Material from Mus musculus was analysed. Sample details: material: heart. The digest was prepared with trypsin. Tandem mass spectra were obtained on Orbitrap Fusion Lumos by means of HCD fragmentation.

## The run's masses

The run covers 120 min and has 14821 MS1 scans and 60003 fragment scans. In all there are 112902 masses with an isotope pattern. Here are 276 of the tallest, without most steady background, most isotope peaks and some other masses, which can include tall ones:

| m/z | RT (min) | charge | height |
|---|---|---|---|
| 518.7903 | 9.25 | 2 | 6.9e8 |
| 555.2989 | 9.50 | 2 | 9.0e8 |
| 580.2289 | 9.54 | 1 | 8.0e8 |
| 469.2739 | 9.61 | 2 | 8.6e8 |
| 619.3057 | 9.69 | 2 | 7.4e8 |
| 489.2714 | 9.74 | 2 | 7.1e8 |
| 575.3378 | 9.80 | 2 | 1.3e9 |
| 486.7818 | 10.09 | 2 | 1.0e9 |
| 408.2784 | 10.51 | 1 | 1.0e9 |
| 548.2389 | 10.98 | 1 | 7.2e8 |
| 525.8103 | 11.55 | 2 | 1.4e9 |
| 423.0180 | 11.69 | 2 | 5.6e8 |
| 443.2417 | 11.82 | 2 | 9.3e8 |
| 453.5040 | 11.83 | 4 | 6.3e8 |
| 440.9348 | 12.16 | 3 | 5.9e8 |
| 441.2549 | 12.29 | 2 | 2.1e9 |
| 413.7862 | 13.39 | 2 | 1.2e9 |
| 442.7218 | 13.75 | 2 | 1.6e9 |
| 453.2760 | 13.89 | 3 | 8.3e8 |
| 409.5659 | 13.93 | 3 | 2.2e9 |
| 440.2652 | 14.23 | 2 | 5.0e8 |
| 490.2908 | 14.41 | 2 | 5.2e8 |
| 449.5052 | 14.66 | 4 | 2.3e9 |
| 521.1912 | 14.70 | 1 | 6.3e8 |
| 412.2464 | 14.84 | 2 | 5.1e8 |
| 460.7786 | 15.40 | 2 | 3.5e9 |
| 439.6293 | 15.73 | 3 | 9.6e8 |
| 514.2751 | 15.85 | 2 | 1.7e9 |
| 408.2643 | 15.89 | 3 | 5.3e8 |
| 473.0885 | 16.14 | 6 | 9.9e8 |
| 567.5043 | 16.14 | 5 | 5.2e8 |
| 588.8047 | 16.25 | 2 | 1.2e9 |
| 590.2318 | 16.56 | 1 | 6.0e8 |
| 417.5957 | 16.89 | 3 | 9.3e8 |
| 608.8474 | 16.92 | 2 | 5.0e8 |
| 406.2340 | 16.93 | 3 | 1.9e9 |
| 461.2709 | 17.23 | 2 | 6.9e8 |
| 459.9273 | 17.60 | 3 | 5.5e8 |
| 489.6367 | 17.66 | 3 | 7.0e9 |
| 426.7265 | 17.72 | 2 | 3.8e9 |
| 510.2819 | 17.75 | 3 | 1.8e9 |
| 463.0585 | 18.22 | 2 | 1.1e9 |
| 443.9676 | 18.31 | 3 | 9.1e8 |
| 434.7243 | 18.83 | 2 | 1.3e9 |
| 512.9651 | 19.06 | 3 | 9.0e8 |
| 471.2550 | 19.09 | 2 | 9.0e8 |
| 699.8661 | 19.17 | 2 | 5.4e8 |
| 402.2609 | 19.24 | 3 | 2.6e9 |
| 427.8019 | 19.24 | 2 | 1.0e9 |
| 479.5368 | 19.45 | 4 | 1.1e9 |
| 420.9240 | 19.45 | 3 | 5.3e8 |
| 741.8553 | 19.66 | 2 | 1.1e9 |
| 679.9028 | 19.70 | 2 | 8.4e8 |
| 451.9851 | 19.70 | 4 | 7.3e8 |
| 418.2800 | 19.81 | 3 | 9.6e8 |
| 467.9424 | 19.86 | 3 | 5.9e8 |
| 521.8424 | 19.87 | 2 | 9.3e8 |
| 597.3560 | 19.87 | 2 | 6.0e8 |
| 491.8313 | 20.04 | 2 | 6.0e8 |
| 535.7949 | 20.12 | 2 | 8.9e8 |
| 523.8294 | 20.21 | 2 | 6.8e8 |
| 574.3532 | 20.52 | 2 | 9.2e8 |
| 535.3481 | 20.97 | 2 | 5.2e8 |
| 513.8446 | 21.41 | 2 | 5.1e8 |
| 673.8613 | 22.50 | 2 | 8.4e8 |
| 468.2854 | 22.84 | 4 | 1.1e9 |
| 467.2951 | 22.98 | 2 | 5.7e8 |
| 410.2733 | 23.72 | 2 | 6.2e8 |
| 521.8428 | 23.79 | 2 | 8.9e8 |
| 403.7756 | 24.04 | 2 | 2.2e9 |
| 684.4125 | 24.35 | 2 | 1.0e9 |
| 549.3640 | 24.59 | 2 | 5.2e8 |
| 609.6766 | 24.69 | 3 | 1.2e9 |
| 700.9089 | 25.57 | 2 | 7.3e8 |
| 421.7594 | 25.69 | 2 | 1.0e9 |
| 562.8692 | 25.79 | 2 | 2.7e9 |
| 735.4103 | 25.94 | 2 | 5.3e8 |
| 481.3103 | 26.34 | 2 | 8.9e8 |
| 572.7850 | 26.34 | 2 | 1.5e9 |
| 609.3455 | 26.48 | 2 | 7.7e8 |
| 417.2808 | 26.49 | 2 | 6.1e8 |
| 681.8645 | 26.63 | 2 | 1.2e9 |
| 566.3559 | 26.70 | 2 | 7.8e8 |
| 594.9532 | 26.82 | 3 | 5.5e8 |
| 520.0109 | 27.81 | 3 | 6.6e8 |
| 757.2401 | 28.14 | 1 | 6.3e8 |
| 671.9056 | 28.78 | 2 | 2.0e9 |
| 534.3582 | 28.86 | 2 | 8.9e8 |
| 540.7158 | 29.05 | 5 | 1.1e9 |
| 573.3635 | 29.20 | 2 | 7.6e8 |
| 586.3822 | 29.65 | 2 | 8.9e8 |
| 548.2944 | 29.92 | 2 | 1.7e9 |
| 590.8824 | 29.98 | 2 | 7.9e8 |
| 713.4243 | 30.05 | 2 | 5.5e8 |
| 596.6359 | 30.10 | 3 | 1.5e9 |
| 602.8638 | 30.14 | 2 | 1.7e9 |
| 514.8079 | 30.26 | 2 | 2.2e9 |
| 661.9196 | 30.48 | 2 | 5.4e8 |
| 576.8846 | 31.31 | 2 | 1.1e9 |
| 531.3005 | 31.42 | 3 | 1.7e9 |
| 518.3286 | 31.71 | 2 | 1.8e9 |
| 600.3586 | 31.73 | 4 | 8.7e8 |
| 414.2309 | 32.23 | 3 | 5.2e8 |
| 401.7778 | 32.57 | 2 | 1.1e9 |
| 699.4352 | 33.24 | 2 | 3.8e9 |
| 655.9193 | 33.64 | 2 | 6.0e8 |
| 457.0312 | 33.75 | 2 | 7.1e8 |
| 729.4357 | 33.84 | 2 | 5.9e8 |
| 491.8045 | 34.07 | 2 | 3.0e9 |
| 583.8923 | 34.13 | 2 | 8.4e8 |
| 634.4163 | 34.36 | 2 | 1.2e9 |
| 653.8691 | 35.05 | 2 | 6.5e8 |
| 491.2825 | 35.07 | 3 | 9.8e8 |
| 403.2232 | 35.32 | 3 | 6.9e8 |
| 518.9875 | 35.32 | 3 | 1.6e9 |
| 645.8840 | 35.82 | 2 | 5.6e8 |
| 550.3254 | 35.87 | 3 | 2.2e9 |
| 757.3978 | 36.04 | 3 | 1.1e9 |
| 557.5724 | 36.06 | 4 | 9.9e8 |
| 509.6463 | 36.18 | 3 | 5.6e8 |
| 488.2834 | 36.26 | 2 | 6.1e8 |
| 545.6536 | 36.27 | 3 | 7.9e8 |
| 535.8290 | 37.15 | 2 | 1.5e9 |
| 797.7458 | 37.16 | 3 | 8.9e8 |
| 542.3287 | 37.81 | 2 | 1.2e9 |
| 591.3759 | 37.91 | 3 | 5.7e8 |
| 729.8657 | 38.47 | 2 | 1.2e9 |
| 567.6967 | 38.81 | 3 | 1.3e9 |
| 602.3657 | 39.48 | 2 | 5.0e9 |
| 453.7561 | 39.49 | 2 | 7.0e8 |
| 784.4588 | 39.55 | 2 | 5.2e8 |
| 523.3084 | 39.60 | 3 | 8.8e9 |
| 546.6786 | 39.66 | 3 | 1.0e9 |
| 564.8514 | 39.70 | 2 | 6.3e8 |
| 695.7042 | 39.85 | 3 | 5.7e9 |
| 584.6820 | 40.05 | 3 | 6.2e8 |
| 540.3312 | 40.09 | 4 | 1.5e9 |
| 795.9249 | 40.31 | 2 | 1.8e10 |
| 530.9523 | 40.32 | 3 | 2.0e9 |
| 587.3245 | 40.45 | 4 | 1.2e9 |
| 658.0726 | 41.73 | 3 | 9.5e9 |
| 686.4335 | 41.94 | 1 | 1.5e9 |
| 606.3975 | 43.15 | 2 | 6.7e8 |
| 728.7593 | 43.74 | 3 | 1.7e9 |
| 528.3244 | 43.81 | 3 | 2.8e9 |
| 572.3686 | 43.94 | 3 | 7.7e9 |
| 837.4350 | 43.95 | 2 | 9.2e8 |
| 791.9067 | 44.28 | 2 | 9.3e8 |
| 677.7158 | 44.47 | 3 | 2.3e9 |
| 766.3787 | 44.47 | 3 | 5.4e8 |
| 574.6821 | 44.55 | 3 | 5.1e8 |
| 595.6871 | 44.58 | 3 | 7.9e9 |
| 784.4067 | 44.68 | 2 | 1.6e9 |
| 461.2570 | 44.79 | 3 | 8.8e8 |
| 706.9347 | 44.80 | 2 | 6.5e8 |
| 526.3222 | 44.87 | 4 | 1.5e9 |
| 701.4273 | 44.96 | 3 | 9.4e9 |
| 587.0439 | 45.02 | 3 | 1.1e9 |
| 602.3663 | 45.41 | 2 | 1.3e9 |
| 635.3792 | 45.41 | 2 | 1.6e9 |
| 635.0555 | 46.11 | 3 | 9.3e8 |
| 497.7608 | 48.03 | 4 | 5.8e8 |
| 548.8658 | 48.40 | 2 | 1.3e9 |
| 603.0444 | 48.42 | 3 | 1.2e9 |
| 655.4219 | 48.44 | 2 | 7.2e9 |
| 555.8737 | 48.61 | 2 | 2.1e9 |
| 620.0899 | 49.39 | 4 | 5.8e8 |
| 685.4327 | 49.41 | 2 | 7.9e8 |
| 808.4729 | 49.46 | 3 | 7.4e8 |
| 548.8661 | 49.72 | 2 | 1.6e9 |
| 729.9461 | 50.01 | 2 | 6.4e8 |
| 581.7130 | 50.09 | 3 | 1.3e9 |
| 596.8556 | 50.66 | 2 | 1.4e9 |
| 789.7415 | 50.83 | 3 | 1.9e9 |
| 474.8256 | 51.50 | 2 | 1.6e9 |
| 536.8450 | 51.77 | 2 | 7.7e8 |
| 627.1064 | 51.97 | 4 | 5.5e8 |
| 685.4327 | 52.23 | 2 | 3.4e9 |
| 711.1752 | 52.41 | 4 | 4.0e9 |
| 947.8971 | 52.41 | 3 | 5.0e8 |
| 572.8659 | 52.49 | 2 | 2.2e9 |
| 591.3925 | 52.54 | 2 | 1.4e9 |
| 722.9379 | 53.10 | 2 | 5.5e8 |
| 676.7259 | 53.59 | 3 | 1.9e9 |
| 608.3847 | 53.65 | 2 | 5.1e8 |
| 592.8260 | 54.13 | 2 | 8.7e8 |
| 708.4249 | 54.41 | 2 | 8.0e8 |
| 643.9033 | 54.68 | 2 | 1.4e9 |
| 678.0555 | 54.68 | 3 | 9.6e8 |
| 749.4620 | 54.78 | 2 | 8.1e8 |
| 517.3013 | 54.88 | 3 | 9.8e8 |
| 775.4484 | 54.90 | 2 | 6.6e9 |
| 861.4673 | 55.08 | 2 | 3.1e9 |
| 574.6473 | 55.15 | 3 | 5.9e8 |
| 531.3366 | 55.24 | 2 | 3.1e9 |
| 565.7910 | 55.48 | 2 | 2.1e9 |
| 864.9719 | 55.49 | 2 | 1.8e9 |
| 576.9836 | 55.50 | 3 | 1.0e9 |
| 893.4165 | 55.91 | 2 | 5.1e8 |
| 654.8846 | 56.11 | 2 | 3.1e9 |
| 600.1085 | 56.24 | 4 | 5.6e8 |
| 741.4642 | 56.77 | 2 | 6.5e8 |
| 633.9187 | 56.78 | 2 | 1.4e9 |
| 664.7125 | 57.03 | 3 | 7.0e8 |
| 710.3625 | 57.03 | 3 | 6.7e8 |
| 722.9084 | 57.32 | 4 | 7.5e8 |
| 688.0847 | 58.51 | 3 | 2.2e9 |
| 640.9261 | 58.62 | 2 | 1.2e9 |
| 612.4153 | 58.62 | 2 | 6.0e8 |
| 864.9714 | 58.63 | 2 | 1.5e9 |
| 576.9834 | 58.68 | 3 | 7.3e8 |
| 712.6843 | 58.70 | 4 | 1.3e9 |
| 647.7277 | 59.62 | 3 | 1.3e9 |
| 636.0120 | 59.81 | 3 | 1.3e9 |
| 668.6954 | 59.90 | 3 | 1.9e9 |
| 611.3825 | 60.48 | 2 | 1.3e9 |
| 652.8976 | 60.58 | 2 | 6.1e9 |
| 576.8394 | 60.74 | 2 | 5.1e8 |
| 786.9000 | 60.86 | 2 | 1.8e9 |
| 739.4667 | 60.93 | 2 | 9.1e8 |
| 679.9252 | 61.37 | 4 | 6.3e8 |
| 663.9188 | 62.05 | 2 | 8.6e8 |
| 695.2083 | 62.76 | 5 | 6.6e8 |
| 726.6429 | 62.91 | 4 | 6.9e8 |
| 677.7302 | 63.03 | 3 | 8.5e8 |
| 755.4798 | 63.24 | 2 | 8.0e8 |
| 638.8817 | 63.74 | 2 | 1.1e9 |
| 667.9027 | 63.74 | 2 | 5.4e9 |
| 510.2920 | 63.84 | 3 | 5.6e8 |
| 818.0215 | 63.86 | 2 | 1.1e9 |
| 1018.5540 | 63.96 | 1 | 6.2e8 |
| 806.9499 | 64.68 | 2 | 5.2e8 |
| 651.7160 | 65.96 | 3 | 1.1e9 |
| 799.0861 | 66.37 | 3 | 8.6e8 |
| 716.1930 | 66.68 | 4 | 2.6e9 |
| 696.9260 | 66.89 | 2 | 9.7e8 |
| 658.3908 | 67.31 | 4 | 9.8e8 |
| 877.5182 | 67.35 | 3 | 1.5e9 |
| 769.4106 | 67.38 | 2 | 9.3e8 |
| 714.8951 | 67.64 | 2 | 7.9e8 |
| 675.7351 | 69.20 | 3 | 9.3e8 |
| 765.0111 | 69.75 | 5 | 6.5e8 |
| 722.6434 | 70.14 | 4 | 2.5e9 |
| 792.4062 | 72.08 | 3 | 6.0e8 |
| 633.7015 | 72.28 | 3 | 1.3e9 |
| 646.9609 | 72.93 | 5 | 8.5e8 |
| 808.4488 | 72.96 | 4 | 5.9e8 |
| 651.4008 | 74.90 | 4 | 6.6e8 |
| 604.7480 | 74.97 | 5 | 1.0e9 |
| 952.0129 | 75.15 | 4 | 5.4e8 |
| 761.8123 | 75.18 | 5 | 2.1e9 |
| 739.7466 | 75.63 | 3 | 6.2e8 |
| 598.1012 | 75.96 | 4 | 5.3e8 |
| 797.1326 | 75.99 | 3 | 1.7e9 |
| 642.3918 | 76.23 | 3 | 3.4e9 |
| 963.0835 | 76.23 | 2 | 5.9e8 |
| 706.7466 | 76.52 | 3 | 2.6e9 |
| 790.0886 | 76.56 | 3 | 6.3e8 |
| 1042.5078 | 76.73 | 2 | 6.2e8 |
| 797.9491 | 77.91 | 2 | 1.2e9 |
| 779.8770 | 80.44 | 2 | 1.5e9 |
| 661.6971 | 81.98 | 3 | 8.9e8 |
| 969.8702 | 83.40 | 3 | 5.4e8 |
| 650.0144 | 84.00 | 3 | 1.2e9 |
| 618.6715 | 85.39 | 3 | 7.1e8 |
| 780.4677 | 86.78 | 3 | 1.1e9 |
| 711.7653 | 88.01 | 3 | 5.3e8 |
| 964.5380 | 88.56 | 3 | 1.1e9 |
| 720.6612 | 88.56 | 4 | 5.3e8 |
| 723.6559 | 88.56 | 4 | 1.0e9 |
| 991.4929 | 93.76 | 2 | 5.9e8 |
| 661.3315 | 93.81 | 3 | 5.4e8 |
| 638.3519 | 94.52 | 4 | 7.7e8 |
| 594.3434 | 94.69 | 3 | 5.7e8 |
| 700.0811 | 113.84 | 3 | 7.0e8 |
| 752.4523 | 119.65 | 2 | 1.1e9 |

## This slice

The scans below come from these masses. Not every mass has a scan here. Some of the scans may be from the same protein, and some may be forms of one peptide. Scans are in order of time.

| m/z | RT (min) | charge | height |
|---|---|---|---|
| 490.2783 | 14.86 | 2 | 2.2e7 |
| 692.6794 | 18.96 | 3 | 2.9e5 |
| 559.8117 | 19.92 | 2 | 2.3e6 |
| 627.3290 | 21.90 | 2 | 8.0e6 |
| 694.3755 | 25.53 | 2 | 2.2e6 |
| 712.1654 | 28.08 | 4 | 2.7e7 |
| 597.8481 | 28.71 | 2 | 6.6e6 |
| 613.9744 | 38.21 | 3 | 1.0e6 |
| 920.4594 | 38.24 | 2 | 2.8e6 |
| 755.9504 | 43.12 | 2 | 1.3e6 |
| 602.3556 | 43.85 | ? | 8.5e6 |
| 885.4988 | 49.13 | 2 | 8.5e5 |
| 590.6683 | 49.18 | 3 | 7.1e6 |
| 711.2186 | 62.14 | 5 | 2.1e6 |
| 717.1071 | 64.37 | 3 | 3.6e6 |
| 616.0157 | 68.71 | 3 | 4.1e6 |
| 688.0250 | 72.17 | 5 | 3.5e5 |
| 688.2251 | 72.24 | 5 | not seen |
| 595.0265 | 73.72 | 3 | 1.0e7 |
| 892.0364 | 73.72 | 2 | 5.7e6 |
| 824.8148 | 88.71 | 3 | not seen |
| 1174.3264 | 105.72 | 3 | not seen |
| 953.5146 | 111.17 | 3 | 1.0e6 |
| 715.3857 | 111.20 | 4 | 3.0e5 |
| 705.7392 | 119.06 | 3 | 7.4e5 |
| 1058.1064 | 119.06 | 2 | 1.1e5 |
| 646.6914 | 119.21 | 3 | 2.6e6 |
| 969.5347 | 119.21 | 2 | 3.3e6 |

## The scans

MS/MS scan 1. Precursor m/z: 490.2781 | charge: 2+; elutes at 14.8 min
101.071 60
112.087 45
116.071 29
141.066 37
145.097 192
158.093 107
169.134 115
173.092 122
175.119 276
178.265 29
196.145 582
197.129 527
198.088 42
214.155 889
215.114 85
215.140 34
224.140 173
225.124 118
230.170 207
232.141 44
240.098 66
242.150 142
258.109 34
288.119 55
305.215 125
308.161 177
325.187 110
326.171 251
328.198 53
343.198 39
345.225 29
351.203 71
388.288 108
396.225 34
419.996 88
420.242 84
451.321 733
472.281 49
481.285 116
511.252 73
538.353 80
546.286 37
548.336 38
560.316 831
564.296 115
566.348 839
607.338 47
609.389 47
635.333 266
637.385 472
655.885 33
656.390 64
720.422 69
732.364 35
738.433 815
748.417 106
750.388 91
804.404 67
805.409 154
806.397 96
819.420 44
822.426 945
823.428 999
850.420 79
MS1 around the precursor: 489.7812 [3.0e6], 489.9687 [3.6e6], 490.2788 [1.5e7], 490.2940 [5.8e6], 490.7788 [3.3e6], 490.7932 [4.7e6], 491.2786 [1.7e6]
Matches:
#1 (tmtpro)-DGSALGR	99%
From: Natriuretic peptides A (Nppa, P05125)
Matched peaks: y6 560.316 | y1 175.119 | b4 635.333 | tag ion 305.215 | b3 564.296 | y1-NH3 158.093 | b5 748.417 | y2-NH3 215.114 | b1 420.242 | a5 720.422 | y3-NH3 328.198 | a4 607.338 | immonium R-NH3 112.087 | y2 232.141 | b3-H2O 546.286 | y3 345.225

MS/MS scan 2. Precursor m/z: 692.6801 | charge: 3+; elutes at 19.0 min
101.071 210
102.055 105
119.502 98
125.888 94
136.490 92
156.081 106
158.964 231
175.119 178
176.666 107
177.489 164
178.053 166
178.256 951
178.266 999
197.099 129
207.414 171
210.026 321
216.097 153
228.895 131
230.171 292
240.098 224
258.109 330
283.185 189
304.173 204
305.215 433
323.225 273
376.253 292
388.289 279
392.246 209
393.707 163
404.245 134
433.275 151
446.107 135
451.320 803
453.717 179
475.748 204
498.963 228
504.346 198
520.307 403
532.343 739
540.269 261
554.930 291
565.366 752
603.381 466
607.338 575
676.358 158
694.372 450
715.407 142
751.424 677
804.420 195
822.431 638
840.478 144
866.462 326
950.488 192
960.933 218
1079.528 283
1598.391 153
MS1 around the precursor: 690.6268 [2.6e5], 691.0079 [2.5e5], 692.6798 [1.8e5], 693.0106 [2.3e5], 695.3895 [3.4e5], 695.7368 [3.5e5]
Matches:
#1 (tmtpro)-SQSSQQEMDGENK(tmtpro)	99%
From: Golgin subfamily A member 4 (Golga4, Q91VW5)
Matched peaks: y1 451.320 | y2 565.366 | y4 751.424 | b5 822.431 | b3 607.338 | b4 694.372 | tag ion 305.215 | b2 520.307 | y5 866.462 | b7 1079.528 | immonium Q 101.071 | b1 392.246 | b5-H2O 804.420 | b6 950.488 | y2^2 283.185 | b4-H2O 676.358 | immonium E 102.055

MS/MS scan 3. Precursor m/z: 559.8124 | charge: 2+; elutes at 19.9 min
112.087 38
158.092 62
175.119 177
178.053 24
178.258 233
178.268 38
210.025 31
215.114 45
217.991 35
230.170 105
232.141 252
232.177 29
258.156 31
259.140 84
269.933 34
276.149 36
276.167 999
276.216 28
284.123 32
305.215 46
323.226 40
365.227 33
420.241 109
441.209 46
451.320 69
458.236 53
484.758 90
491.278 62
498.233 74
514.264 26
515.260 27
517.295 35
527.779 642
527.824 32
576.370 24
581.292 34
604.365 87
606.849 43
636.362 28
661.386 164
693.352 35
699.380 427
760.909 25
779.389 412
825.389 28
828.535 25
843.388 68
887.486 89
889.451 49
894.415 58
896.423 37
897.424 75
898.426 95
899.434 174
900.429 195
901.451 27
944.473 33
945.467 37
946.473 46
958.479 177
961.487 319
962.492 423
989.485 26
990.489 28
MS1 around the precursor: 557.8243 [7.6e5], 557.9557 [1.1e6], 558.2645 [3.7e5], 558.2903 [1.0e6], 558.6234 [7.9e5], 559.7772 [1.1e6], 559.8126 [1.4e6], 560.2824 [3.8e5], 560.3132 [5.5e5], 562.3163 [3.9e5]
Matches:
#1 (tmtpro)-DALGPEGR	99%
From: Pyruvate kinase PKLR (Pklr, P53657)
Matched peaks: y7 699.380 | y2 232.141 | y1 175.119 | b4 661.386 | b1 420.241 | b6 887.486 | b3 604.365 | y5-NH3 498.233 | b2 491.278 | y1-NH3 158.092 | y4 458.236 | y4-NH3 441.209 | tag ion 305.215 | y2-NH3 215.114 | immonium R-NH3 112.087 | internal GPE 284.123 | y5 515.260 | a3 576.370

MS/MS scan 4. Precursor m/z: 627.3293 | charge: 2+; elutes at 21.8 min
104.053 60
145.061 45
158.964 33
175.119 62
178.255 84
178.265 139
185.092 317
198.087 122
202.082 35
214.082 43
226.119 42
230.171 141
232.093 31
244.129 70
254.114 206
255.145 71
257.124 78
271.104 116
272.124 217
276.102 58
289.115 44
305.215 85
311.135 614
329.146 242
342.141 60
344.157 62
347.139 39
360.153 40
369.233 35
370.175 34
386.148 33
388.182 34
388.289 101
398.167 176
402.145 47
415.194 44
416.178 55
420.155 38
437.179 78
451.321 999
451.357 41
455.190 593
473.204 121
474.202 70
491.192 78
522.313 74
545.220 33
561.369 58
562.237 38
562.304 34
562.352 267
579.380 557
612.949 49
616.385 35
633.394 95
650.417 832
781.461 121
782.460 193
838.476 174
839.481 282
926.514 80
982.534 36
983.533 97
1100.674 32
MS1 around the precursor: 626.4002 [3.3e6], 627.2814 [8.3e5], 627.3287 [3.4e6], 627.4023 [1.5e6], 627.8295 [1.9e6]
Matches:
#1 (ac)-AASGSGMAQK(tmtpro)	99%
From: COP9 signalosome complex subunit 5 (Cops5, O35864)
Matched peaks: y1 451.321 | y3 650.417 | b4-H2O 311.135 | b6-H2O 455.190 | y2 579.380 | b2 185.092 | y2-NH3 562.352 | b4 329.146 | b3 272.124 | b3-H2O 254.114 | b5-H2O 398.167 | y5 838.476 | b6 473.204 | y4 781.461 | y3-NH3 633.394 | tag ion 305.215 | a3 244.129 | immonium M 104.053 | internal SGM 276.102 | y2-H2O 561.369 | b5 416.178 | internal SG 145.061 | internal SGSG 289.115 | internal SGS-H2O 214.082 | internal SGMA 347.139 | y7 982.534 | internal GSG 202.082 | a5 388.182 | internal SGS 232.093

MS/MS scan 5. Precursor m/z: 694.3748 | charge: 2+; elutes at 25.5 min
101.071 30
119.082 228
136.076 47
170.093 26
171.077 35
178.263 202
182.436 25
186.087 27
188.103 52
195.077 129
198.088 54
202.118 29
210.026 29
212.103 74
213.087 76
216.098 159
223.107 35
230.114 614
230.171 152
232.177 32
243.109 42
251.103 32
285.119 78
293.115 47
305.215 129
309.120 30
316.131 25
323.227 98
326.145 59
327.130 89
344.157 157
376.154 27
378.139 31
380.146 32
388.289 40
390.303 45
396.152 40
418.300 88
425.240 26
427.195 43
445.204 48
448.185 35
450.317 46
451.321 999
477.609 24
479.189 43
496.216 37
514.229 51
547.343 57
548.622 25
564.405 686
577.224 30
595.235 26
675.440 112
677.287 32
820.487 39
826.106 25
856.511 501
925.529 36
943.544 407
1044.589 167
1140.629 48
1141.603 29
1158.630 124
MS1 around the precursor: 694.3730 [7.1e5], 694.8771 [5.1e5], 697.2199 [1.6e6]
Matches:
#1 TQNTSYEIK(tmtpro)	99%
From: Interferon-activable protein 205-A (Ifi205a, Q8CGE8) (or a close relative)
Matched peaks: y1 451.321 | y2 564.405 | b2 230.114 | y4 856.511 | y5 943.544 | y6 1044.589 | internal NT 216.098 | b3 344.157 | tag ion 305.215 | y7 1158.630 | y3-H2O 675.440 | b3-NH3 327.130 | b2-NH3 213.087 | b2-H2O 212.103 | b3-H2O 326.145 | internal NT-H2O 198.088 | internal NT-CO 188.103 | b5-H2O 514.229 | y7-H2O 1140.629 | b4 445.204 | immonium Y 136.076 | internal YE 293.115 | b4-H2O 427.195 | internal QN 243.109 | y5-H2O 925.529 | internal SY-CO 223.107 | internal SYE 380.146 | b6-H2O 677.287 | internal SY 251.103 | immonium Q 101.071 | a2 202.118 | y7-NH3 1141.603

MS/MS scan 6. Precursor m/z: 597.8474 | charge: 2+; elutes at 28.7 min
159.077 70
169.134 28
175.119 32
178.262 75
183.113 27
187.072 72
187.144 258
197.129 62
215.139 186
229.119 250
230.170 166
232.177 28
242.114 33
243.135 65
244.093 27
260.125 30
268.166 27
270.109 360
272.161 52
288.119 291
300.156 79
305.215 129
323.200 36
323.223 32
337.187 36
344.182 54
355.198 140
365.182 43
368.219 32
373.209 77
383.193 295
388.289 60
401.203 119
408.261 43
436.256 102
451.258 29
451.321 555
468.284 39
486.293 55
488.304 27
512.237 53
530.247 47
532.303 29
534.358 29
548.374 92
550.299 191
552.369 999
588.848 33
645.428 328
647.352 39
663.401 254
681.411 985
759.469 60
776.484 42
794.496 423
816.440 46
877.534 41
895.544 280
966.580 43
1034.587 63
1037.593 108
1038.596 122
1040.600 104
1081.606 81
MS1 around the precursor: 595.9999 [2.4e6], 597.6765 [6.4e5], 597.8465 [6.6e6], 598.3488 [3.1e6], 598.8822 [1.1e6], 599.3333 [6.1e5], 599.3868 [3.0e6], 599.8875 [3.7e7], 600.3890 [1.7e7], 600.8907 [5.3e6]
Matches:
#1 EVTAIETK(tmtpro)	60%
#2 EVATIETK(tmtpro)	40%
From: Structural maintenance of chromosomes protein 1A (Smc1a, Q9CU62), if the peptide is right
Matched peaks, assuming the first: y2 552.369 | y3 681.411 | y1 451.321 | y4 794.496 | b4-H2O 383.193 | y3-H2O 663.401 | b2 229.119 | internal IE-CO 215.139 | tag ion 305.215 | b4 401.203 | a4 373.209 | internal IE 243.135 | internal IET 344.182 | internal VTA 272.161 | y6 966.580 | y4-H2O 776.484 | precursor-H2O^2 588.848 | y2-H2O 534.358

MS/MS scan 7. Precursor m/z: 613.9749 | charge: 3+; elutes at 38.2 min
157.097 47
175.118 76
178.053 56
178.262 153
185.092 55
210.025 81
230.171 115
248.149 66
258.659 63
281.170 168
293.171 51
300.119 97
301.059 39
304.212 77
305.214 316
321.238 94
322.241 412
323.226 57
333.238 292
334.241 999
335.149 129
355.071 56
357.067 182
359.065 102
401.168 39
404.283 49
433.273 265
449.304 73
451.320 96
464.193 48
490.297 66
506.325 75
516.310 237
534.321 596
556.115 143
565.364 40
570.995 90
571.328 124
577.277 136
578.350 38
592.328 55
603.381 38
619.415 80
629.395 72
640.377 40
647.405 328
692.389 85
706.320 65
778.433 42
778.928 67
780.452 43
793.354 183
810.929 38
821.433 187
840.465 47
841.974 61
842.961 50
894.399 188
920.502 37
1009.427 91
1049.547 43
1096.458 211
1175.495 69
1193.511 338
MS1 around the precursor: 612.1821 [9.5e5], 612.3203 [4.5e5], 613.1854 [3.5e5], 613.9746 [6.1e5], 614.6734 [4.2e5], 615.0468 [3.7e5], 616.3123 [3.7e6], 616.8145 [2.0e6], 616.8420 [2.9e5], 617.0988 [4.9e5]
Matches:
#1 (tmtpro)-QTLPSDTSELEC(cam)R	99%
From: Actin-binding protein WASF2 (Wasf2, Q8BH43)
Matched peaks: b2 534.321 | y10 1193.511 | b3 647.405 | tag ion 305.214 | b1 433.273 | b2-H2O 516.310 | y9 1096.458 | y7 894.399 | y6 793.354 | y4 577.277 | y2 335.149 | internal PSD 300.119 | y8 1009.427 | a3 619.415 | y1 175.118 | a2 506.325 | b3-H2O 629.395 | y10-H2O 1175.495 | y5 706.320 | y3 464.193 | internal PSDT 401.168

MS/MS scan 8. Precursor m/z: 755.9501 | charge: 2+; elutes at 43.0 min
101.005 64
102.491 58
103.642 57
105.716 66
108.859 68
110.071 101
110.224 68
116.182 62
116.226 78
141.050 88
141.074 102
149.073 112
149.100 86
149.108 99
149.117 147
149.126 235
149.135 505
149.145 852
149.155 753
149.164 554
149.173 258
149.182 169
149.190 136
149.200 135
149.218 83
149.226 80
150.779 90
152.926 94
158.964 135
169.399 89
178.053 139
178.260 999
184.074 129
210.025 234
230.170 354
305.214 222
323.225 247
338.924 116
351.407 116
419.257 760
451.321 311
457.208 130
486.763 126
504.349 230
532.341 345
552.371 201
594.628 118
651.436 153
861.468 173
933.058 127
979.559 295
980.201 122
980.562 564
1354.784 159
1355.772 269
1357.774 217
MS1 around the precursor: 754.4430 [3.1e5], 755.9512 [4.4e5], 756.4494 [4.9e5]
Matches:
#1 (tmtpro)-NIPC(cam)AVTK(tmtpro)	60%
#2 something unlisted	40%
From: Complement component C6 (C6, E9Q6D8), if the peptide is right
Matched peaks: b1 419.257 | b2 532.341 | y1 451.321 | y6 979.559 | a2 504.349 | tag ion 305.214 | y2 552.371 | y3 651.436

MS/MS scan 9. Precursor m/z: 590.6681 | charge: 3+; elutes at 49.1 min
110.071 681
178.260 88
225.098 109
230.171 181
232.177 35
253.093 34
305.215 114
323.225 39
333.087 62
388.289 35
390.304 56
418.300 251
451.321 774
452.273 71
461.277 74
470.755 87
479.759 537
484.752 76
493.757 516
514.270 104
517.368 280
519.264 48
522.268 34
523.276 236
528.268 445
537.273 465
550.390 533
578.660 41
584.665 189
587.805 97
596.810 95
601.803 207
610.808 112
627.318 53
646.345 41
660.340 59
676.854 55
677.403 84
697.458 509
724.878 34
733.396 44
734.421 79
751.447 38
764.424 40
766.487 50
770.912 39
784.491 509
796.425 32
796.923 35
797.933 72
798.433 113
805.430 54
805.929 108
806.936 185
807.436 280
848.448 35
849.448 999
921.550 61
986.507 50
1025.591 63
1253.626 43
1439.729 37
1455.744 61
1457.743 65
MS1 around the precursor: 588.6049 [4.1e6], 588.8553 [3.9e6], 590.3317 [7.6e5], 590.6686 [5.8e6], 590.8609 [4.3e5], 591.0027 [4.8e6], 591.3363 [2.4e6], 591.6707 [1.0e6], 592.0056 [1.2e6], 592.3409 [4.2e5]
Matches:
#1 (tmtpro)-LVC(cam)GDHSFVK(tmtpro)	99%
From: Interferon-activable protein 205-A (Ifi205a, Q8CGE8) (or a close relative)
Matched peaks: b5 849.448 | y1 451.321 | immonium H 110.071 | y2 550.390 | b6^2 493.757 | y3 697.458 | y4 784.491 | b7^2 537.273 | b7-H2O^2 528.268 | b2 517.368 | b1 418.300 | b8-H2O^2 601.803 | precursor-H2O^3 584.665 | tag ion 305.215 | b8^2 610.808 | internal HS 225.098 | b3 677.403 | b4 734.421 | b6-H2O^2 484.752 | y5^2 461.277 | y5-H2O^2 452.273 | internal C(cam)GD 333.087 | y5 921.550 | b9^2 660.340 | a1 390.304 | y9^2 676.854 | y8^2 627.318 | b6 986.507 | y4-H2O 766.487 | y8 1253.626 | internal DH 253.093

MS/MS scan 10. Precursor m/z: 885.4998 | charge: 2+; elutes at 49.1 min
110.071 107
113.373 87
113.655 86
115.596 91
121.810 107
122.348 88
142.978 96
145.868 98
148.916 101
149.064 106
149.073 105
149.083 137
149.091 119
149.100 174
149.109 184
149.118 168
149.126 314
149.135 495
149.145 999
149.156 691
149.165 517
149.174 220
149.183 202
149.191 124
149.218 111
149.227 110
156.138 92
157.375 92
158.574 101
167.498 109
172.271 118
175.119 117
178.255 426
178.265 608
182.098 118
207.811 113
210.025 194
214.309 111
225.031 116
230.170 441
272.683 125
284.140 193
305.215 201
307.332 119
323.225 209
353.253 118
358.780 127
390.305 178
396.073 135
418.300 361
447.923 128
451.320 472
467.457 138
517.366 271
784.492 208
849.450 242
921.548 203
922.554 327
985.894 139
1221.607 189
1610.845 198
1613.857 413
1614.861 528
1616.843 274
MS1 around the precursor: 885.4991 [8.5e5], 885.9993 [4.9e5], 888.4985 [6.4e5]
The same neutral mass as scan 9, in a different charge state and at about the same time. Recurring here: that scan's b1, b2, b5, y1, y4 and y5.
Matches:
#1 (tmtpro)-LVC(cam)GDHSFVK(tmtpro)	90%
From: Interferon-activable protein 205-A (Ifi205a, Q8CGE8) (or a close relative)
Matched peaks: y1 451.320 | b1 418.300 | b2 517.366 | b5 849.450 | y4 784.492 | y5 921.548 | tag ion 305.215 | a1 390.305 | immonium H 110.071

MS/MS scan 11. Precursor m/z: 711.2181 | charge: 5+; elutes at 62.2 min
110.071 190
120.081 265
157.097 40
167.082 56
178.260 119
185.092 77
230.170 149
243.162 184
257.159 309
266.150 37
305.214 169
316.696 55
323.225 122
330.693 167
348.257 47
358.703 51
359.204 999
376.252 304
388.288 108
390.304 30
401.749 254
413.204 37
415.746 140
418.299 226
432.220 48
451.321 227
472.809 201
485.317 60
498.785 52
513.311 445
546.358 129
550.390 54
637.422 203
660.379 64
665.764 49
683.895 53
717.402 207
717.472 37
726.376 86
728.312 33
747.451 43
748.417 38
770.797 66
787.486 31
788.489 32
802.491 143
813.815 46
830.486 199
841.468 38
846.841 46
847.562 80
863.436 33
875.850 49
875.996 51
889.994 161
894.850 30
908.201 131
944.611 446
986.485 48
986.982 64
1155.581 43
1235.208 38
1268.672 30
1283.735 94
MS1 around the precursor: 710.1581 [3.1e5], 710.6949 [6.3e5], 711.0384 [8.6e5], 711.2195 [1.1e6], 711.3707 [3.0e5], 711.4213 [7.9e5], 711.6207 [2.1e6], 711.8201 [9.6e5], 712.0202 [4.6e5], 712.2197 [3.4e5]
Matches:
#1 (tmtpro)-AHFGLPSVEAEDK(tmtpro)EGK(tmtpro)PPISVK(tmtpro)	99%
From: AP-1 complex subunit mu-1 (Ap1m1, P35585)
Matched peaks: b4^2 359.204 | y6 944.611 | b2 513.311 | b2^2 257.159 | b1 376.252 | immonium F 120.081 | y1 451.321 | b4 717.402 | y3 637.422 | y6^2 472.809 | b5 830.486 | immonium H 110.071 | tag ion 305.214 | b3^2 330.693 | a5 802.491 | b5^2 415.746 | y17^3 908.201 | y5 847.562 | internal PS 185.092 | y13^3 770.797 | b3 660.379 | a2 485.317 | internal PS-H2O 167.082 | y2 550.390 | b7-H2O^2 498.785 | y10^3 665.764 | y16^3 875.850 | a1 348.257 | y15^3 846.841 | y14^3 813.815 | internal PS-CO 157.097 | internal AEDK(tmtpro) 748.417 | y8^2 717.472 | internal PSVE 413.204

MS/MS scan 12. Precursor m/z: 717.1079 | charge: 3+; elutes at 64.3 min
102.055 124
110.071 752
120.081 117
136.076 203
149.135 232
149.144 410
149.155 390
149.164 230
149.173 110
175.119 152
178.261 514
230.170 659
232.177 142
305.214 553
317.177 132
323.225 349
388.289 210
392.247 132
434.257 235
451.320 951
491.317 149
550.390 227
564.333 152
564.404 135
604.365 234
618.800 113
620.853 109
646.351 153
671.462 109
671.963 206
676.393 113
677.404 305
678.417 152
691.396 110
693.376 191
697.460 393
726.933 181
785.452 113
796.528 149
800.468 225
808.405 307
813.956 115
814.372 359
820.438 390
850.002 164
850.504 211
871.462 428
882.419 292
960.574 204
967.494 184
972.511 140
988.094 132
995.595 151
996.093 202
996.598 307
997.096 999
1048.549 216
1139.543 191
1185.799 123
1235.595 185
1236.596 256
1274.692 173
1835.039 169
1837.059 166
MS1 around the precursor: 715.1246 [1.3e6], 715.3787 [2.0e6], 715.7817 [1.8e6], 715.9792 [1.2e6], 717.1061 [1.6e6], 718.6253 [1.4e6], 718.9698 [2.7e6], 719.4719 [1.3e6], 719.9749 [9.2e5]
Matches:
#1 (tmtpro)-SVSDDK(tmtpro)LVFVK(tmtpro)	99%
From: Anoctamin-6 (Ano6, Q6P9J9)
Matched peaks: y1 451.320 | tag ion 305.214 | y3 697.460 | b5 808.405 | b7^2 677.404 | y2 550.390 | b9^2 800.468 | b10^2+i 850.504 | b4 693.376 | b8^2 726.933 | b10^2 850.002 | b2 491.317 | y4 796.528 | b1 392.247 | immonium F 120.081 | b6^2 620.853 | y6^2 671.462

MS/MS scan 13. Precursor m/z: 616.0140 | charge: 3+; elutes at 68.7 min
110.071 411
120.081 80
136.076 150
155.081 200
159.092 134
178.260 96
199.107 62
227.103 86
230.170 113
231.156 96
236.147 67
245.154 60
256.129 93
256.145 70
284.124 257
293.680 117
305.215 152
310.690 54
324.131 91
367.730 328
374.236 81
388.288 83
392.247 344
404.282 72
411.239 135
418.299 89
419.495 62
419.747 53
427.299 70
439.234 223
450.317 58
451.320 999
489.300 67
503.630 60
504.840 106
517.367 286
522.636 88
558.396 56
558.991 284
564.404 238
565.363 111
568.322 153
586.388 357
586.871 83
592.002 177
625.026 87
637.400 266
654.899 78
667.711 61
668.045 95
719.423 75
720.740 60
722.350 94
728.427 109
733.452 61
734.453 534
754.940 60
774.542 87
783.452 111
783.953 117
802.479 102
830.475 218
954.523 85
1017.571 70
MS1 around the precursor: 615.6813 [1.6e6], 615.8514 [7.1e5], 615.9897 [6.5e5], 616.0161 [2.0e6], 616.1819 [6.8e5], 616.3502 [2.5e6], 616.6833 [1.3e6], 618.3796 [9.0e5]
Matches: no confident match

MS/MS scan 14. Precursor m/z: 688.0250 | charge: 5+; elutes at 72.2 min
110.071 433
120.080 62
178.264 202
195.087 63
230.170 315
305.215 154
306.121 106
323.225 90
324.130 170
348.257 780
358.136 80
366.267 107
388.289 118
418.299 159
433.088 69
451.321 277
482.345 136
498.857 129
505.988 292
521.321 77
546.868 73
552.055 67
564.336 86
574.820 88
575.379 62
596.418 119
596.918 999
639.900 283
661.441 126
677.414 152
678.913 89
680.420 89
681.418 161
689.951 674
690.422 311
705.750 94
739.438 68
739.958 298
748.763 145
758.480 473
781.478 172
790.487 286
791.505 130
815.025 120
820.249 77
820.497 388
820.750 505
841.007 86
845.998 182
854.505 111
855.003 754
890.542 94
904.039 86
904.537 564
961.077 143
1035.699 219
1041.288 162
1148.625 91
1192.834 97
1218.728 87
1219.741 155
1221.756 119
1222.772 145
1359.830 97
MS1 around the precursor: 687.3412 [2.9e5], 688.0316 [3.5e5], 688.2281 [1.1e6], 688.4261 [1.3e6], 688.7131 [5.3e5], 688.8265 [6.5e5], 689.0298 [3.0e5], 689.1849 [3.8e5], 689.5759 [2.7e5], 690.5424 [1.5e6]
Matches:
#1 (tmtpro)-LIK(tmtpro)EGETVTEVIHGEPVIK(tmtpro)K(tmtpro)	99%
From: Periostin (Postn, Q62009)
Matched peaks: y5^2 596.918 | b10^2 855.003 | y7^2 689.951 | b11^2 904.537 | y8^2 758.480 | immonium H 110.071 | b7^2 690.422 | b8^2 739.958 | y8^3 505.988 | b9^2 790.487 | b6^2 639.900 | y1 451.321 | b10-H2O^2 845.998 | b9-H2O^2 781.478 | internal HGE 324.130 | b7-H2O^2 681.418 | b1 418.299 | tag ion 305.215 | b15^3 748.763 | b12^2 961.077 | b3^2 482.345 | y3^2 498.857 | y6^2 661.441 | y9^2 815.025 | internal HGE-H2O 306.121 | y5 1192.834 | b14^3 705.750 | b4^2 546.868 | internal HG 195.087 | b5^2 575.379

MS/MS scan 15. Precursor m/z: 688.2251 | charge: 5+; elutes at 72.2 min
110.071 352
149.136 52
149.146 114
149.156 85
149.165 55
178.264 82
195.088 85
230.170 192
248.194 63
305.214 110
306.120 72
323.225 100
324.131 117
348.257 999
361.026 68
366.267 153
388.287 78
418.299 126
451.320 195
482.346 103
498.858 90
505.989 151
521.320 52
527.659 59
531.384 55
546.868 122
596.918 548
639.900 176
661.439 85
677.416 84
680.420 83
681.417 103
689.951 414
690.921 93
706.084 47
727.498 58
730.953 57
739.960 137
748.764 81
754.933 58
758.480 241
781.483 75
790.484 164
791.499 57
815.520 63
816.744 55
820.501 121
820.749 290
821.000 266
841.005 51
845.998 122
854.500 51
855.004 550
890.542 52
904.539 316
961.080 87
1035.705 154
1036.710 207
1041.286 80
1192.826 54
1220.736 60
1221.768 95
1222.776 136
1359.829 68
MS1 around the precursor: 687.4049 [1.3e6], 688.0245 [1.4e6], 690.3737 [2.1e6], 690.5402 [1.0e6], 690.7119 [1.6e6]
Matches:
#1 (tmtpro)-LIK(tmtpro)EGETVTEVIHGEPVIK(tmtpro)K(tmtpro) at M+1	99%
From: Periostin (Postn, Q62009)
Matched peaks: b10^2 855.004 | y5^2 596.918 | y7^2 689.951 | immonium H 110.071 | b11^2 904.539 | y8^2 758.480 | y1 451.320 | b6^2 639.900 | b9^2 790.484 | y8^3 505.989 | b8^2 739.960 | b1 418.299 | b10-H2O^2 845.998 | b4^2 546.868 | internal HGE 324.131 | tag ion 305.214 | b7-H2O^2 681.417 | b3^2 482.346 | y3^2 498.858 | b12^2 961.080 | internal HG 195.088 | y6^2 661.439 | b15^3 748.764 | b9-H2O^2 781.483 | internal HGE-H2O 306.120 | b8-H2O^2 730.953 | b2 531.384 | y5 1192.826

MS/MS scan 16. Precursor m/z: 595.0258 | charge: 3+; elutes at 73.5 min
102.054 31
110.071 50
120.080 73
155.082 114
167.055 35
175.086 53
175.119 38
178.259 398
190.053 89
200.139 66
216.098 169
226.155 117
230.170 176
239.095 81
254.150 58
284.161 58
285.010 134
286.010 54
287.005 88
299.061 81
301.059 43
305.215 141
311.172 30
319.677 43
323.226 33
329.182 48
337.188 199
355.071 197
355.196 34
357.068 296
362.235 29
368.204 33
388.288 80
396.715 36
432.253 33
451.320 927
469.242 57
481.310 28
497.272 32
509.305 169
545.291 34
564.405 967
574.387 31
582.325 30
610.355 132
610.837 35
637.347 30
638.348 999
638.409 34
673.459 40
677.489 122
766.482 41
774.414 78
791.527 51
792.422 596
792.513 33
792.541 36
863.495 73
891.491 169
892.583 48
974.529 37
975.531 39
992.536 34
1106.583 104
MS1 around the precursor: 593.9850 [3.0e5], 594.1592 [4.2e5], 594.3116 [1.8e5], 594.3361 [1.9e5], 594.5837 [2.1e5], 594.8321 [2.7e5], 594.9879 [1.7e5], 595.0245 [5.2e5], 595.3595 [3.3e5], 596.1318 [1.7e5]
Matches:
#1 (tmtpro)-GFEPGVTNILK(tmtpro)	99%
From: Periostin (Postn, Q62009)
Matched peaks: b3 638.348 | y2 564.405 | y1 451.320 | b5 792.422 | b2 509.305 | internal TN 216.098 | b6 891.491 | tag ion 305.215 | a3 610.355 | y3 677.489 | internal PG 155.082 | b8 1106.583 | b5-H2O 774.414 | a6 863.495 | immonium F 120.080 | internal PGV 254.150 | internal PGVTN 469.242 | y4 791.527 | internal TNI 329.182 | y5 892.583 | b7-H2O+i 975.531 | b7-H2O 974.529 | b7 992.536 | internal PGVT 355.196 | immonium E 102.054 | internal TNI-H2O 311.172 | internal PGVTNI 582.325 | b1 362.235 | a2 481.310

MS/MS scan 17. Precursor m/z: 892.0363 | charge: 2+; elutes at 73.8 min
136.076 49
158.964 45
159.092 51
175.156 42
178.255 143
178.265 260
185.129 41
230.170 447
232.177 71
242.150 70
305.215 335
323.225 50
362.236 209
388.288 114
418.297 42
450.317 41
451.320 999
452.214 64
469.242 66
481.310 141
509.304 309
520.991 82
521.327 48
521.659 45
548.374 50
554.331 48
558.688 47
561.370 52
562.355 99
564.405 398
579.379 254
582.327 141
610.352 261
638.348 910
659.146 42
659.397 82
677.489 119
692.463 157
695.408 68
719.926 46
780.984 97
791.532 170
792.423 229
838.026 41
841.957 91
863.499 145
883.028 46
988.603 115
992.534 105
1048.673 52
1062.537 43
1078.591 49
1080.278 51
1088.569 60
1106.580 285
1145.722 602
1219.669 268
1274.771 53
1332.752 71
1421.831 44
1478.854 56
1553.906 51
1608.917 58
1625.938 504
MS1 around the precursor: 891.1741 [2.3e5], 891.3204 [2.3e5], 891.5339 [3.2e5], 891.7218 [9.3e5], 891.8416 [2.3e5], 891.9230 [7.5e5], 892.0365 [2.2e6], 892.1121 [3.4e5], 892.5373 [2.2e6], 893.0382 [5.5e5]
The same neutral mass as scan 16, at another charge and at about the same time. Shared peaks include that scan's b3, b5, b7, b8, y1, y2, y3 and y4.
Matches:
#1 (tmtpro)-GFEPGVTNILK(tmtpro)	99%
From: Periostin (Postn, Q62009)
Matched peaks: y1 451.320 | b3 638.348 | y8 1145.722 | y2 564.405 | tag ion 305.215 | b2 509.304 | b8 1106.580 | b9 1219.669 | a3 610.352 | b5 792.423 | b1 362.236 | y4 791.532 | a2 481.310 | internal PGVTNI 582.327 | y3 677.489 | b7 992.534 | b10 1332.752 | internal PGVTN 469.242 | b8-H2O 1088.569 | y9 1274.771 | y7 1048.673 | a8 1078.591 | precursor-H2O^2 883.028 | y10 1421.831

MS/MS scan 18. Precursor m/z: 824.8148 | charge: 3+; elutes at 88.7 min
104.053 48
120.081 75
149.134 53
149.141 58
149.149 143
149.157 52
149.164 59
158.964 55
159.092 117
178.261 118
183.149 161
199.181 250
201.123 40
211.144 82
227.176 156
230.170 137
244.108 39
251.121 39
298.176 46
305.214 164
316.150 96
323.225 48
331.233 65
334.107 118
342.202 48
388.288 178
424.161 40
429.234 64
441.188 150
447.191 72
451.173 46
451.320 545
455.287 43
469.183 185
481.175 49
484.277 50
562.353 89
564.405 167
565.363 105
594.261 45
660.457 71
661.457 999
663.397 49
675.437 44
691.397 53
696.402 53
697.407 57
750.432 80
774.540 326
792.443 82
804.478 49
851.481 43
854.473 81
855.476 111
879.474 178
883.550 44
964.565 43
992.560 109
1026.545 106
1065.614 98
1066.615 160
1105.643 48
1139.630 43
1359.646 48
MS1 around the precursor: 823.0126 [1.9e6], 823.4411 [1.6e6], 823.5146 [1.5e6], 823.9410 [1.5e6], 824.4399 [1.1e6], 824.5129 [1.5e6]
Matches:
#1 ILSDMFSTEK(tmtpro)EILPLK(tmtpro)	90%
From: Carboxylesterase 1C (Ces1c, P23953)
Matched peaks: y3 661.457 | y1 451.320 | y4 774.540 | a2 199.181 | y2 564.405 | tag ion 305.214 | b2 227.176 | internal SDM 334.107 | internal LSD 316.150 | internal TEK(tmtpro)E 792.443 | internal STEK(tmtpro) 750.432 | immonium F 120.081 | internal LSDM 447.191 | y3^2 331.233 | b4 429.234 | internal EK(tmtpro)E 691.397 | internal EK(tmtpro)EI 804.478 | internal SDMF 481.175 | internal TEK(tmtpro) 663.397 | immonium M 104.053 | y10^2 883.550 | internal K(tmtpro)EI 675.437

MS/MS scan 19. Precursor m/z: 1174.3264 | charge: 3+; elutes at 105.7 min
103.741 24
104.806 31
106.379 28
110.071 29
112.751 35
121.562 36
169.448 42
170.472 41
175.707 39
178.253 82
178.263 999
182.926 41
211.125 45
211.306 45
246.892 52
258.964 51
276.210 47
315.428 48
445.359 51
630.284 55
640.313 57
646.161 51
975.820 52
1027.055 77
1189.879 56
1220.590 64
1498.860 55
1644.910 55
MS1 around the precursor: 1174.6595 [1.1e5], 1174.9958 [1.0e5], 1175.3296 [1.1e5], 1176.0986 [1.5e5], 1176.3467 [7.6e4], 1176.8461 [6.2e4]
Matches: unassigned

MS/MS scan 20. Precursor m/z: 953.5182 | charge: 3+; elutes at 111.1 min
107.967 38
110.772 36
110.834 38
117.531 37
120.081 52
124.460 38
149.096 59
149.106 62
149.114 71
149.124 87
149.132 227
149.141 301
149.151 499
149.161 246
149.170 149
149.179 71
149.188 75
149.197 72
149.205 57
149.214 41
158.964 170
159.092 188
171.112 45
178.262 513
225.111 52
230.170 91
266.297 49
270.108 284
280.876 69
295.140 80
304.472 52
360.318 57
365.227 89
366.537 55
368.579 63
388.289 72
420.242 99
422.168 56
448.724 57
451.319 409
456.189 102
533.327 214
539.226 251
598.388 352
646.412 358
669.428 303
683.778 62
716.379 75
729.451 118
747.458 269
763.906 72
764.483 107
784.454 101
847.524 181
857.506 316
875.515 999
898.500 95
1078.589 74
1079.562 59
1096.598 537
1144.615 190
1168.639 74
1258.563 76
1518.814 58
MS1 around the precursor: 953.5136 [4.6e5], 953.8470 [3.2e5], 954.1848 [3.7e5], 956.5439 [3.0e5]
Matches:
#1 (tmtpro)-DLLTQPGDWTLFAPTNDAFK(tmtpro)	99%
From: Periostin (Postn, Q62009)
Matched peaks: b5 875.515 | y7 1096.598 | y1 451.319 | b3 646.412 | y2 598.388 | b5-H2O 857.506 | y3 669.428 | internal PGD 270.108 | b4 747.458 | b2 533.327 | b8 1144.615 | immonium W 159.092 | a5 847.524 | b4-H2O 729.451 | internal PGDW 456.189 | y4 784.454 | b1 420.242 | y5 898.500 | y7-H2O 1078.589 | y7-NH3 1079.562 | immonium F 120.081

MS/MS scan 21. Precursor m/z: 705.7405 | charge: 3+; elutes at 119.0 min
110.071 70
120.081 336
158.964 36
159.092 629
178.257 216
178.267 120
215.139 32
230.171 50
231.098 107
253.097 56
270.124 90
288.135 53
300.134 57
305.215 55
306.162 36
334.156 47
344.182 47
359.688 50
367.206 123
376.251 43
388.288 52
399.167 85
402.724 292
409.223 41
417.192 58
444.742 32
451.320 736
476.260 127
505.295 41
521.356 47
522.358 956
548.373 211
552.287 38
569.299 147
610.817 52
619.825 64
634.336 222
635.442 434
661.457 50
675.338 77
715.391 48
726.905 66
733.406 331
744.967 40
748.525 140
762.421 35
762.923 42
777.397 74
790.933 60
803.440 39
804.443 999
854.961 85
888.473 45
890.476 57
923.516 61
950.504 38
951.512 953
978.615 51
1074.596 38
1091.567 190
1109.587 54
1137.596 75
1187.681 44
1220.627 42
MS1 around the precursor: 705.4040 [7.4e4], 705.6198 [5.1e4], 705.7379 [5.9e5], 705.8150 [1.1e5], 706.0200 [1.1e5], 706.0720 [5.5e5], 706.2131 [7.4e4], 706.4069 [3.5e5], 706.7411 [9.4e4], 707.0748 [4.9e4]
Matches:
#1 (tmtpro)-AEEVAFWTELLAK(tmtpro)	99%
From: Carboxylesterase 1C (Ces1c, P23953)
Matched peaks: b5 804.443 | y2 522.358 | b6 951.512 | y1 451.320 | immonium W 159.092 | y3 635.442 | immonium F 120.081 | b4 733.406 | b3 634.336 | y4 748.525 | internal TE 231.098 | internal WT-H2O 270.124 | b7 1137.596 | a6 923.516 | tag ion 305.215 | internal WT 288.135 | y6 978.615 | b4-H2O 715.391 | internal FW 334.156 | internal TEL 344.182 | b1 376.251 | b8-H2O 1220.627 | b2 505.295 | internal FW-CO 306.162

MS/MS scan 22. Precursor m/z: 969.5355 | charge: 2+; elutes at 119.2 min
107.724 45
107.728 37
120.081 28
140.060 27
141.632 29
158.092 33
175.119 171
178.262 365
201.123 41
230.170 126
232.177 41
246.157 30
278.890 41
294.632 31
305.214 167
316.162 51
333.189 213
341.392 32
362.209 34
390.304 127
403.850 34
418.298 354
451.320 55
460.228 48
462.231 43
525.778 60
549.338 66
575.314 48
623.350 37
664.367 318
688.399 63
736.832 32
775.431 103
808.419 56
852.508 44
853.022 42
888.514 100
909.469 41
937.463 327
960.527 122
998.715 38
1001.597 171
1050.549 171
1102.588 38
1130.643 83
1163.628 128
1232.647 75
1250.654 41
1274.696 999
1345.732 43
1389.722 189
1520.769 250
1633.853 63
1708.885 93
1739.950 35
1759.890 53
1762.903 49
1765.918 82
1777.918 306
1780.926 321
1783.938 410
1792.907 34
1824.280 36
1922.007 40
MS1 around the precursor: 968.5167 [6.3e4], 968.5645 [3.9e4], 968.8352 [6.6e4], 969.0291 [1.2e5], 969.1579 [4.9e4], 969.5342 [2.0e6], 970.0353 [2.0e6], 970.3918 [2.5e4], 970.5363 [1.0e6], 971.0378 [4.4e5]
Matches:
#1 (tmtpro)-LMDGSEILSLLESAR	99%
From: Band 4.1-like protein 3 (Epb41l3, Q9WV92)
Matched peaks: y12 1274.696 | b1 418.298 | b6 937.463 | b3 664.367 | y14 1520.769 | y3 333.189 | y13 1389.722 | y1 175.119 | y9 1001.597 | b7 1050.549 | tag ion 305.214 | b8 1163.628 | a1 390.304 | precursor-H2O^2 960.527 | y7 775.431 | y8 888.514 | y10 1130.643 | b9-H2O 1232.647 | b2 549.338 | y6 688.399 | b5 808.419 | y3-NH3 316.162 | y5 575.314 | y4 462.231 | b10-H2O 1345.732 | b9 1250.654 | a6 909.469 | internal LS 201.123 | y1-NH3 158.092 | y2 246.157

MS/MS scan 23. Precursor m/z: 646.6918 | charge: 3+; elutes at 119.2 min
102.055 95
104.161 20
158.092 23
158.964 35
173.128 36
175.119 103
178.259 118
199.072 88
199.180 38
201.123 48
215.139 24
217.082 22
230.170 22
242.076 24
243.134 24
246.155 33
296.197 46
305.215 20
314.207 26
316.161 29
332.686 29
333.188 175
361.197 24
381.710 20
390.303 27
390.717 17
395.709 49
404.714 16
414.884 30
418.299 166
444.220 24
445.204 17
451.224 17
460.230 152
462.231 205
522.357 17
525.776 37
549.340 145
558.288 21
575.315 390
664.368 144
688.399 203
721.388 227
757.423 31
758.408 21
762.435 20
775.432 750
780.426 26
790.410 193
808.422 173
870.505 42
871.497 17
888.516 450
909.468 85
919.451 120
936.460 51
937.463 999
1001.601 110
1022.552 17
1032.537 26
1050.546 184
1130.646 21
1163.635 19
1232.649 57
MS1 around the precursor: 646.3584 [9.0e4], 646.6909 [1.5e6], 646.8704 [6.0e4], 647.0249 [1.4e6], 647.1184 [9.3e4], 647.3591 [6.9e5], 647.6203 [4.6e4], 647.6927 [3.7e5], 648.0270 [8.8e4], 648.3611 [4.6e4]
The same neutral mass as scan 22, in a different charge state and at about the same time. Recurring here: that scan's y3, y4, y5, y6, y7, y8, y9 and y10.
Matches:
#1 (tmtpro)-LMDGSEILSLLESAR	99%
From: Band 4.1-like protein 3 (Epb41l3, Q9WV92)
Matched peaks: b6 937.463 | y7 775.432 | y8 888.516 | y5 575.315 | b4 721.388 | y4 462.231 | y6 688.399 | b5-H2O 790.410 | b7 1050.546 | y3 333.188 | b5 808.422 | b1 418.299 | b2 549.340 | b3 664.368 | b6-H2O 919.451 | y9 1001.601 | y1 175.119 | immonium E 102.055 | internal SE-H2O 199.072 | a6 909.468 | b9-H2O 1232.649 | internal LS 201.123 | internal ILS-H2O 296.197 | y8-H2O 870.505 | internal LS-CO 173.128 | y2 246.155 | y7-H2O 757.423 | y3-NH3 316.161 | a1 390.303 | internal ILS 314.207 | b7-H2O 1032.537 | a5 780.426 | y4-H2O 444.220 | internal EI-CO 215.139 | internal EI 243.134 | y1-NH3 158.092 | internal SE 217.082 | y7-NH3 758.408 | y10 1130.646 | y5-NH3 558.288 | tag ion 305.215 | b8 1163.635 | y8-NH3 871.497 | y4-NH3 445.204 | a7 1022.552

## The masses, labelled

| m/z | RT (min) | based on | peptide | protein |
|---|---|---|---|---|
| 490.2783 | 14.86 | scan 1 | (tmtpro)-DGSALGR | Nppa |
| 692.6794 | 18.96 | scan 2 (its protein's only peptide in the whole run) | (tmtpro)-SQSSQQEMDGENK(tmtpro) | Golga4 (rests on one peptide) |
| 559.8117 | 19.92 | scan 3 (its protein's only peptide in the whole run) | (tmtpro)-DALGPEGR | Pklr (rests on one peptide) |
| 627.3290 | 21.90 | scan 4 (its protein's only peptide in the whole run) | (ac)-AASGSGMAQK(tmtpro) | Cops5 (rests on one peptide) |
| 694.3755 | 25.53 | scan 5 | TQNTSYEIK(tmtpro) | Ifi205a (or a close relative) |
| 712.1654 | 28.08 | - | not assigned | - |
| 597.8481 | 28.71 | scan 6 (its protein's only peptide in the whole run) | EVTAIETK(tmtpro) (uncertain) | Smc1a, if the peptide is right (rests on one peptide) |
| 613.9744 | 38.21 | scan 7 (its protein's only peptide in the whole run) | (tmtpro)-QTLPSDTSELEC(cam)R | Wasf2 (rests on one peptide) |
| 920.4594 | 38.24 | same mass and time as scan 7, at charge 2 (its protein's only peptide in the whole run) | (tmtpro)-QTLPSDTSELEC(cam)R | Wasf2 (rests on one peptide) |
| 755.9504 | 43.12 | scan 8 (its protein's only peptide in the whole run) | (tmtpro)-NIPC(cam)AVTK(tmtpro) (uncertain) | C6, if the peptide is right (rests on one peptide) |
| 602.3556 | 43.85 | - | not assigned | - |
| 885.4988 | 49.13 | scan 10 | (tmtpro)-LVC(cam)GDHSFVK(tmtpro) | Ifi205a (or a close relative) |
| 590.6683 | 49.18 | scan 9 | (tmtpro)-LVC(cam)GDHSFVK(tmtpro) | Ifi205a (or a close relative) |
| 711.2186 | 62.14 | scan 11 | (tmtpro)-AHFGLPSVEAEDK(tmtpro)EGK(tmtpro)PPISVK(tmtpro) | Ap1m1 |
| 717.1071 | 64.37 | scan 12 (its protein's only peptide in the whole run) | (tmtpro)-SVSDDK(tmtpro)LVFVK(tmtpro) | Ano6 (rests on one peptide) |
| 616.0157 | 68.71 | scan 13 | not assigned | - |
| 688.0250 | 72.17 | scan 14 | (tmtpro)-LIK(tmtpro)EGETVTEVIHGEPVIK(tmtpro)K(tmtpro) | Postn |
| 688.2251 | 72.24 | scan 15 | (tmtpro)-LIK(tmtpro)EGETVTEVIHGEPVIK(tmtpro)K(tmtpro) at M+1 | Postn |
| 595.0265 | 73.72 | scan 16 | (tmtpro)-GFEPGVTNILK(tmtpro) | Postn |
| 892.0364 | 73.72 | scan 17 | (tmtpro)-GFEPGVTNILK(tmtpro) | Postn |
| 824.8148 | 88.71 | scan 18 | ILSDMFSTEK(tmtpro)EILPLK(tmtpro) | Ces1c |
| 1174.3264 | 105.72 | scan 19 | not assigned | - |
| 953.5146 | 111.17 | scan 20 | (tmtpro)-DLLTQPGDWTLFAPTNDAFK(tmtpro) | Postn |
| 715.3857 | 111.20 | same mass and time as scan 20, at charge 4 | (tmtpro)-DLLTQPGDWTLFAPTNDAFK(tmtpro) | Postn |
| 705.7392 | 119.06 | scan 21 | (tmtpro)-AEEVAFWTELLAK(tmtpro) | Ces1c |
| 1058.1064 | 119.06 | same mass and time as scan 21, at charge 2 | (tmtpro)-AEEVAFWTELLAK(tmtpro) | Ces1c |
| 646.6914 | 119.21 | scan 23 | (tmtpro)-LMDGSEILSLLESAR | Epb41l3 |
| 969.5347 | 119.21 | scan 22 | (tmtpro)-LMDGSEILSLLESAR | Epb41l3 |

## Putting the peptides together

- Scans 5, 9 and 10: 2 peptides of Interferon-activable protein 205-A (Ifi205a, Q8CGE8). These scans cover residues 332-340 and 381-390 of its 404 residues. Each could also come from a close relative.
- Scans 14, 15, 16, 17 and 20: 3 peptides of Periostin (Postn, Q62009). These scans cover residues 525-544, 578-588 and 715-734 of its 838 residues.
- Scans 18 and 21: 2 peptides of Carboxylesterase 1C (Ces1c, P23953). These scans cover residues 96-111 and 528-540 of its 554 residues.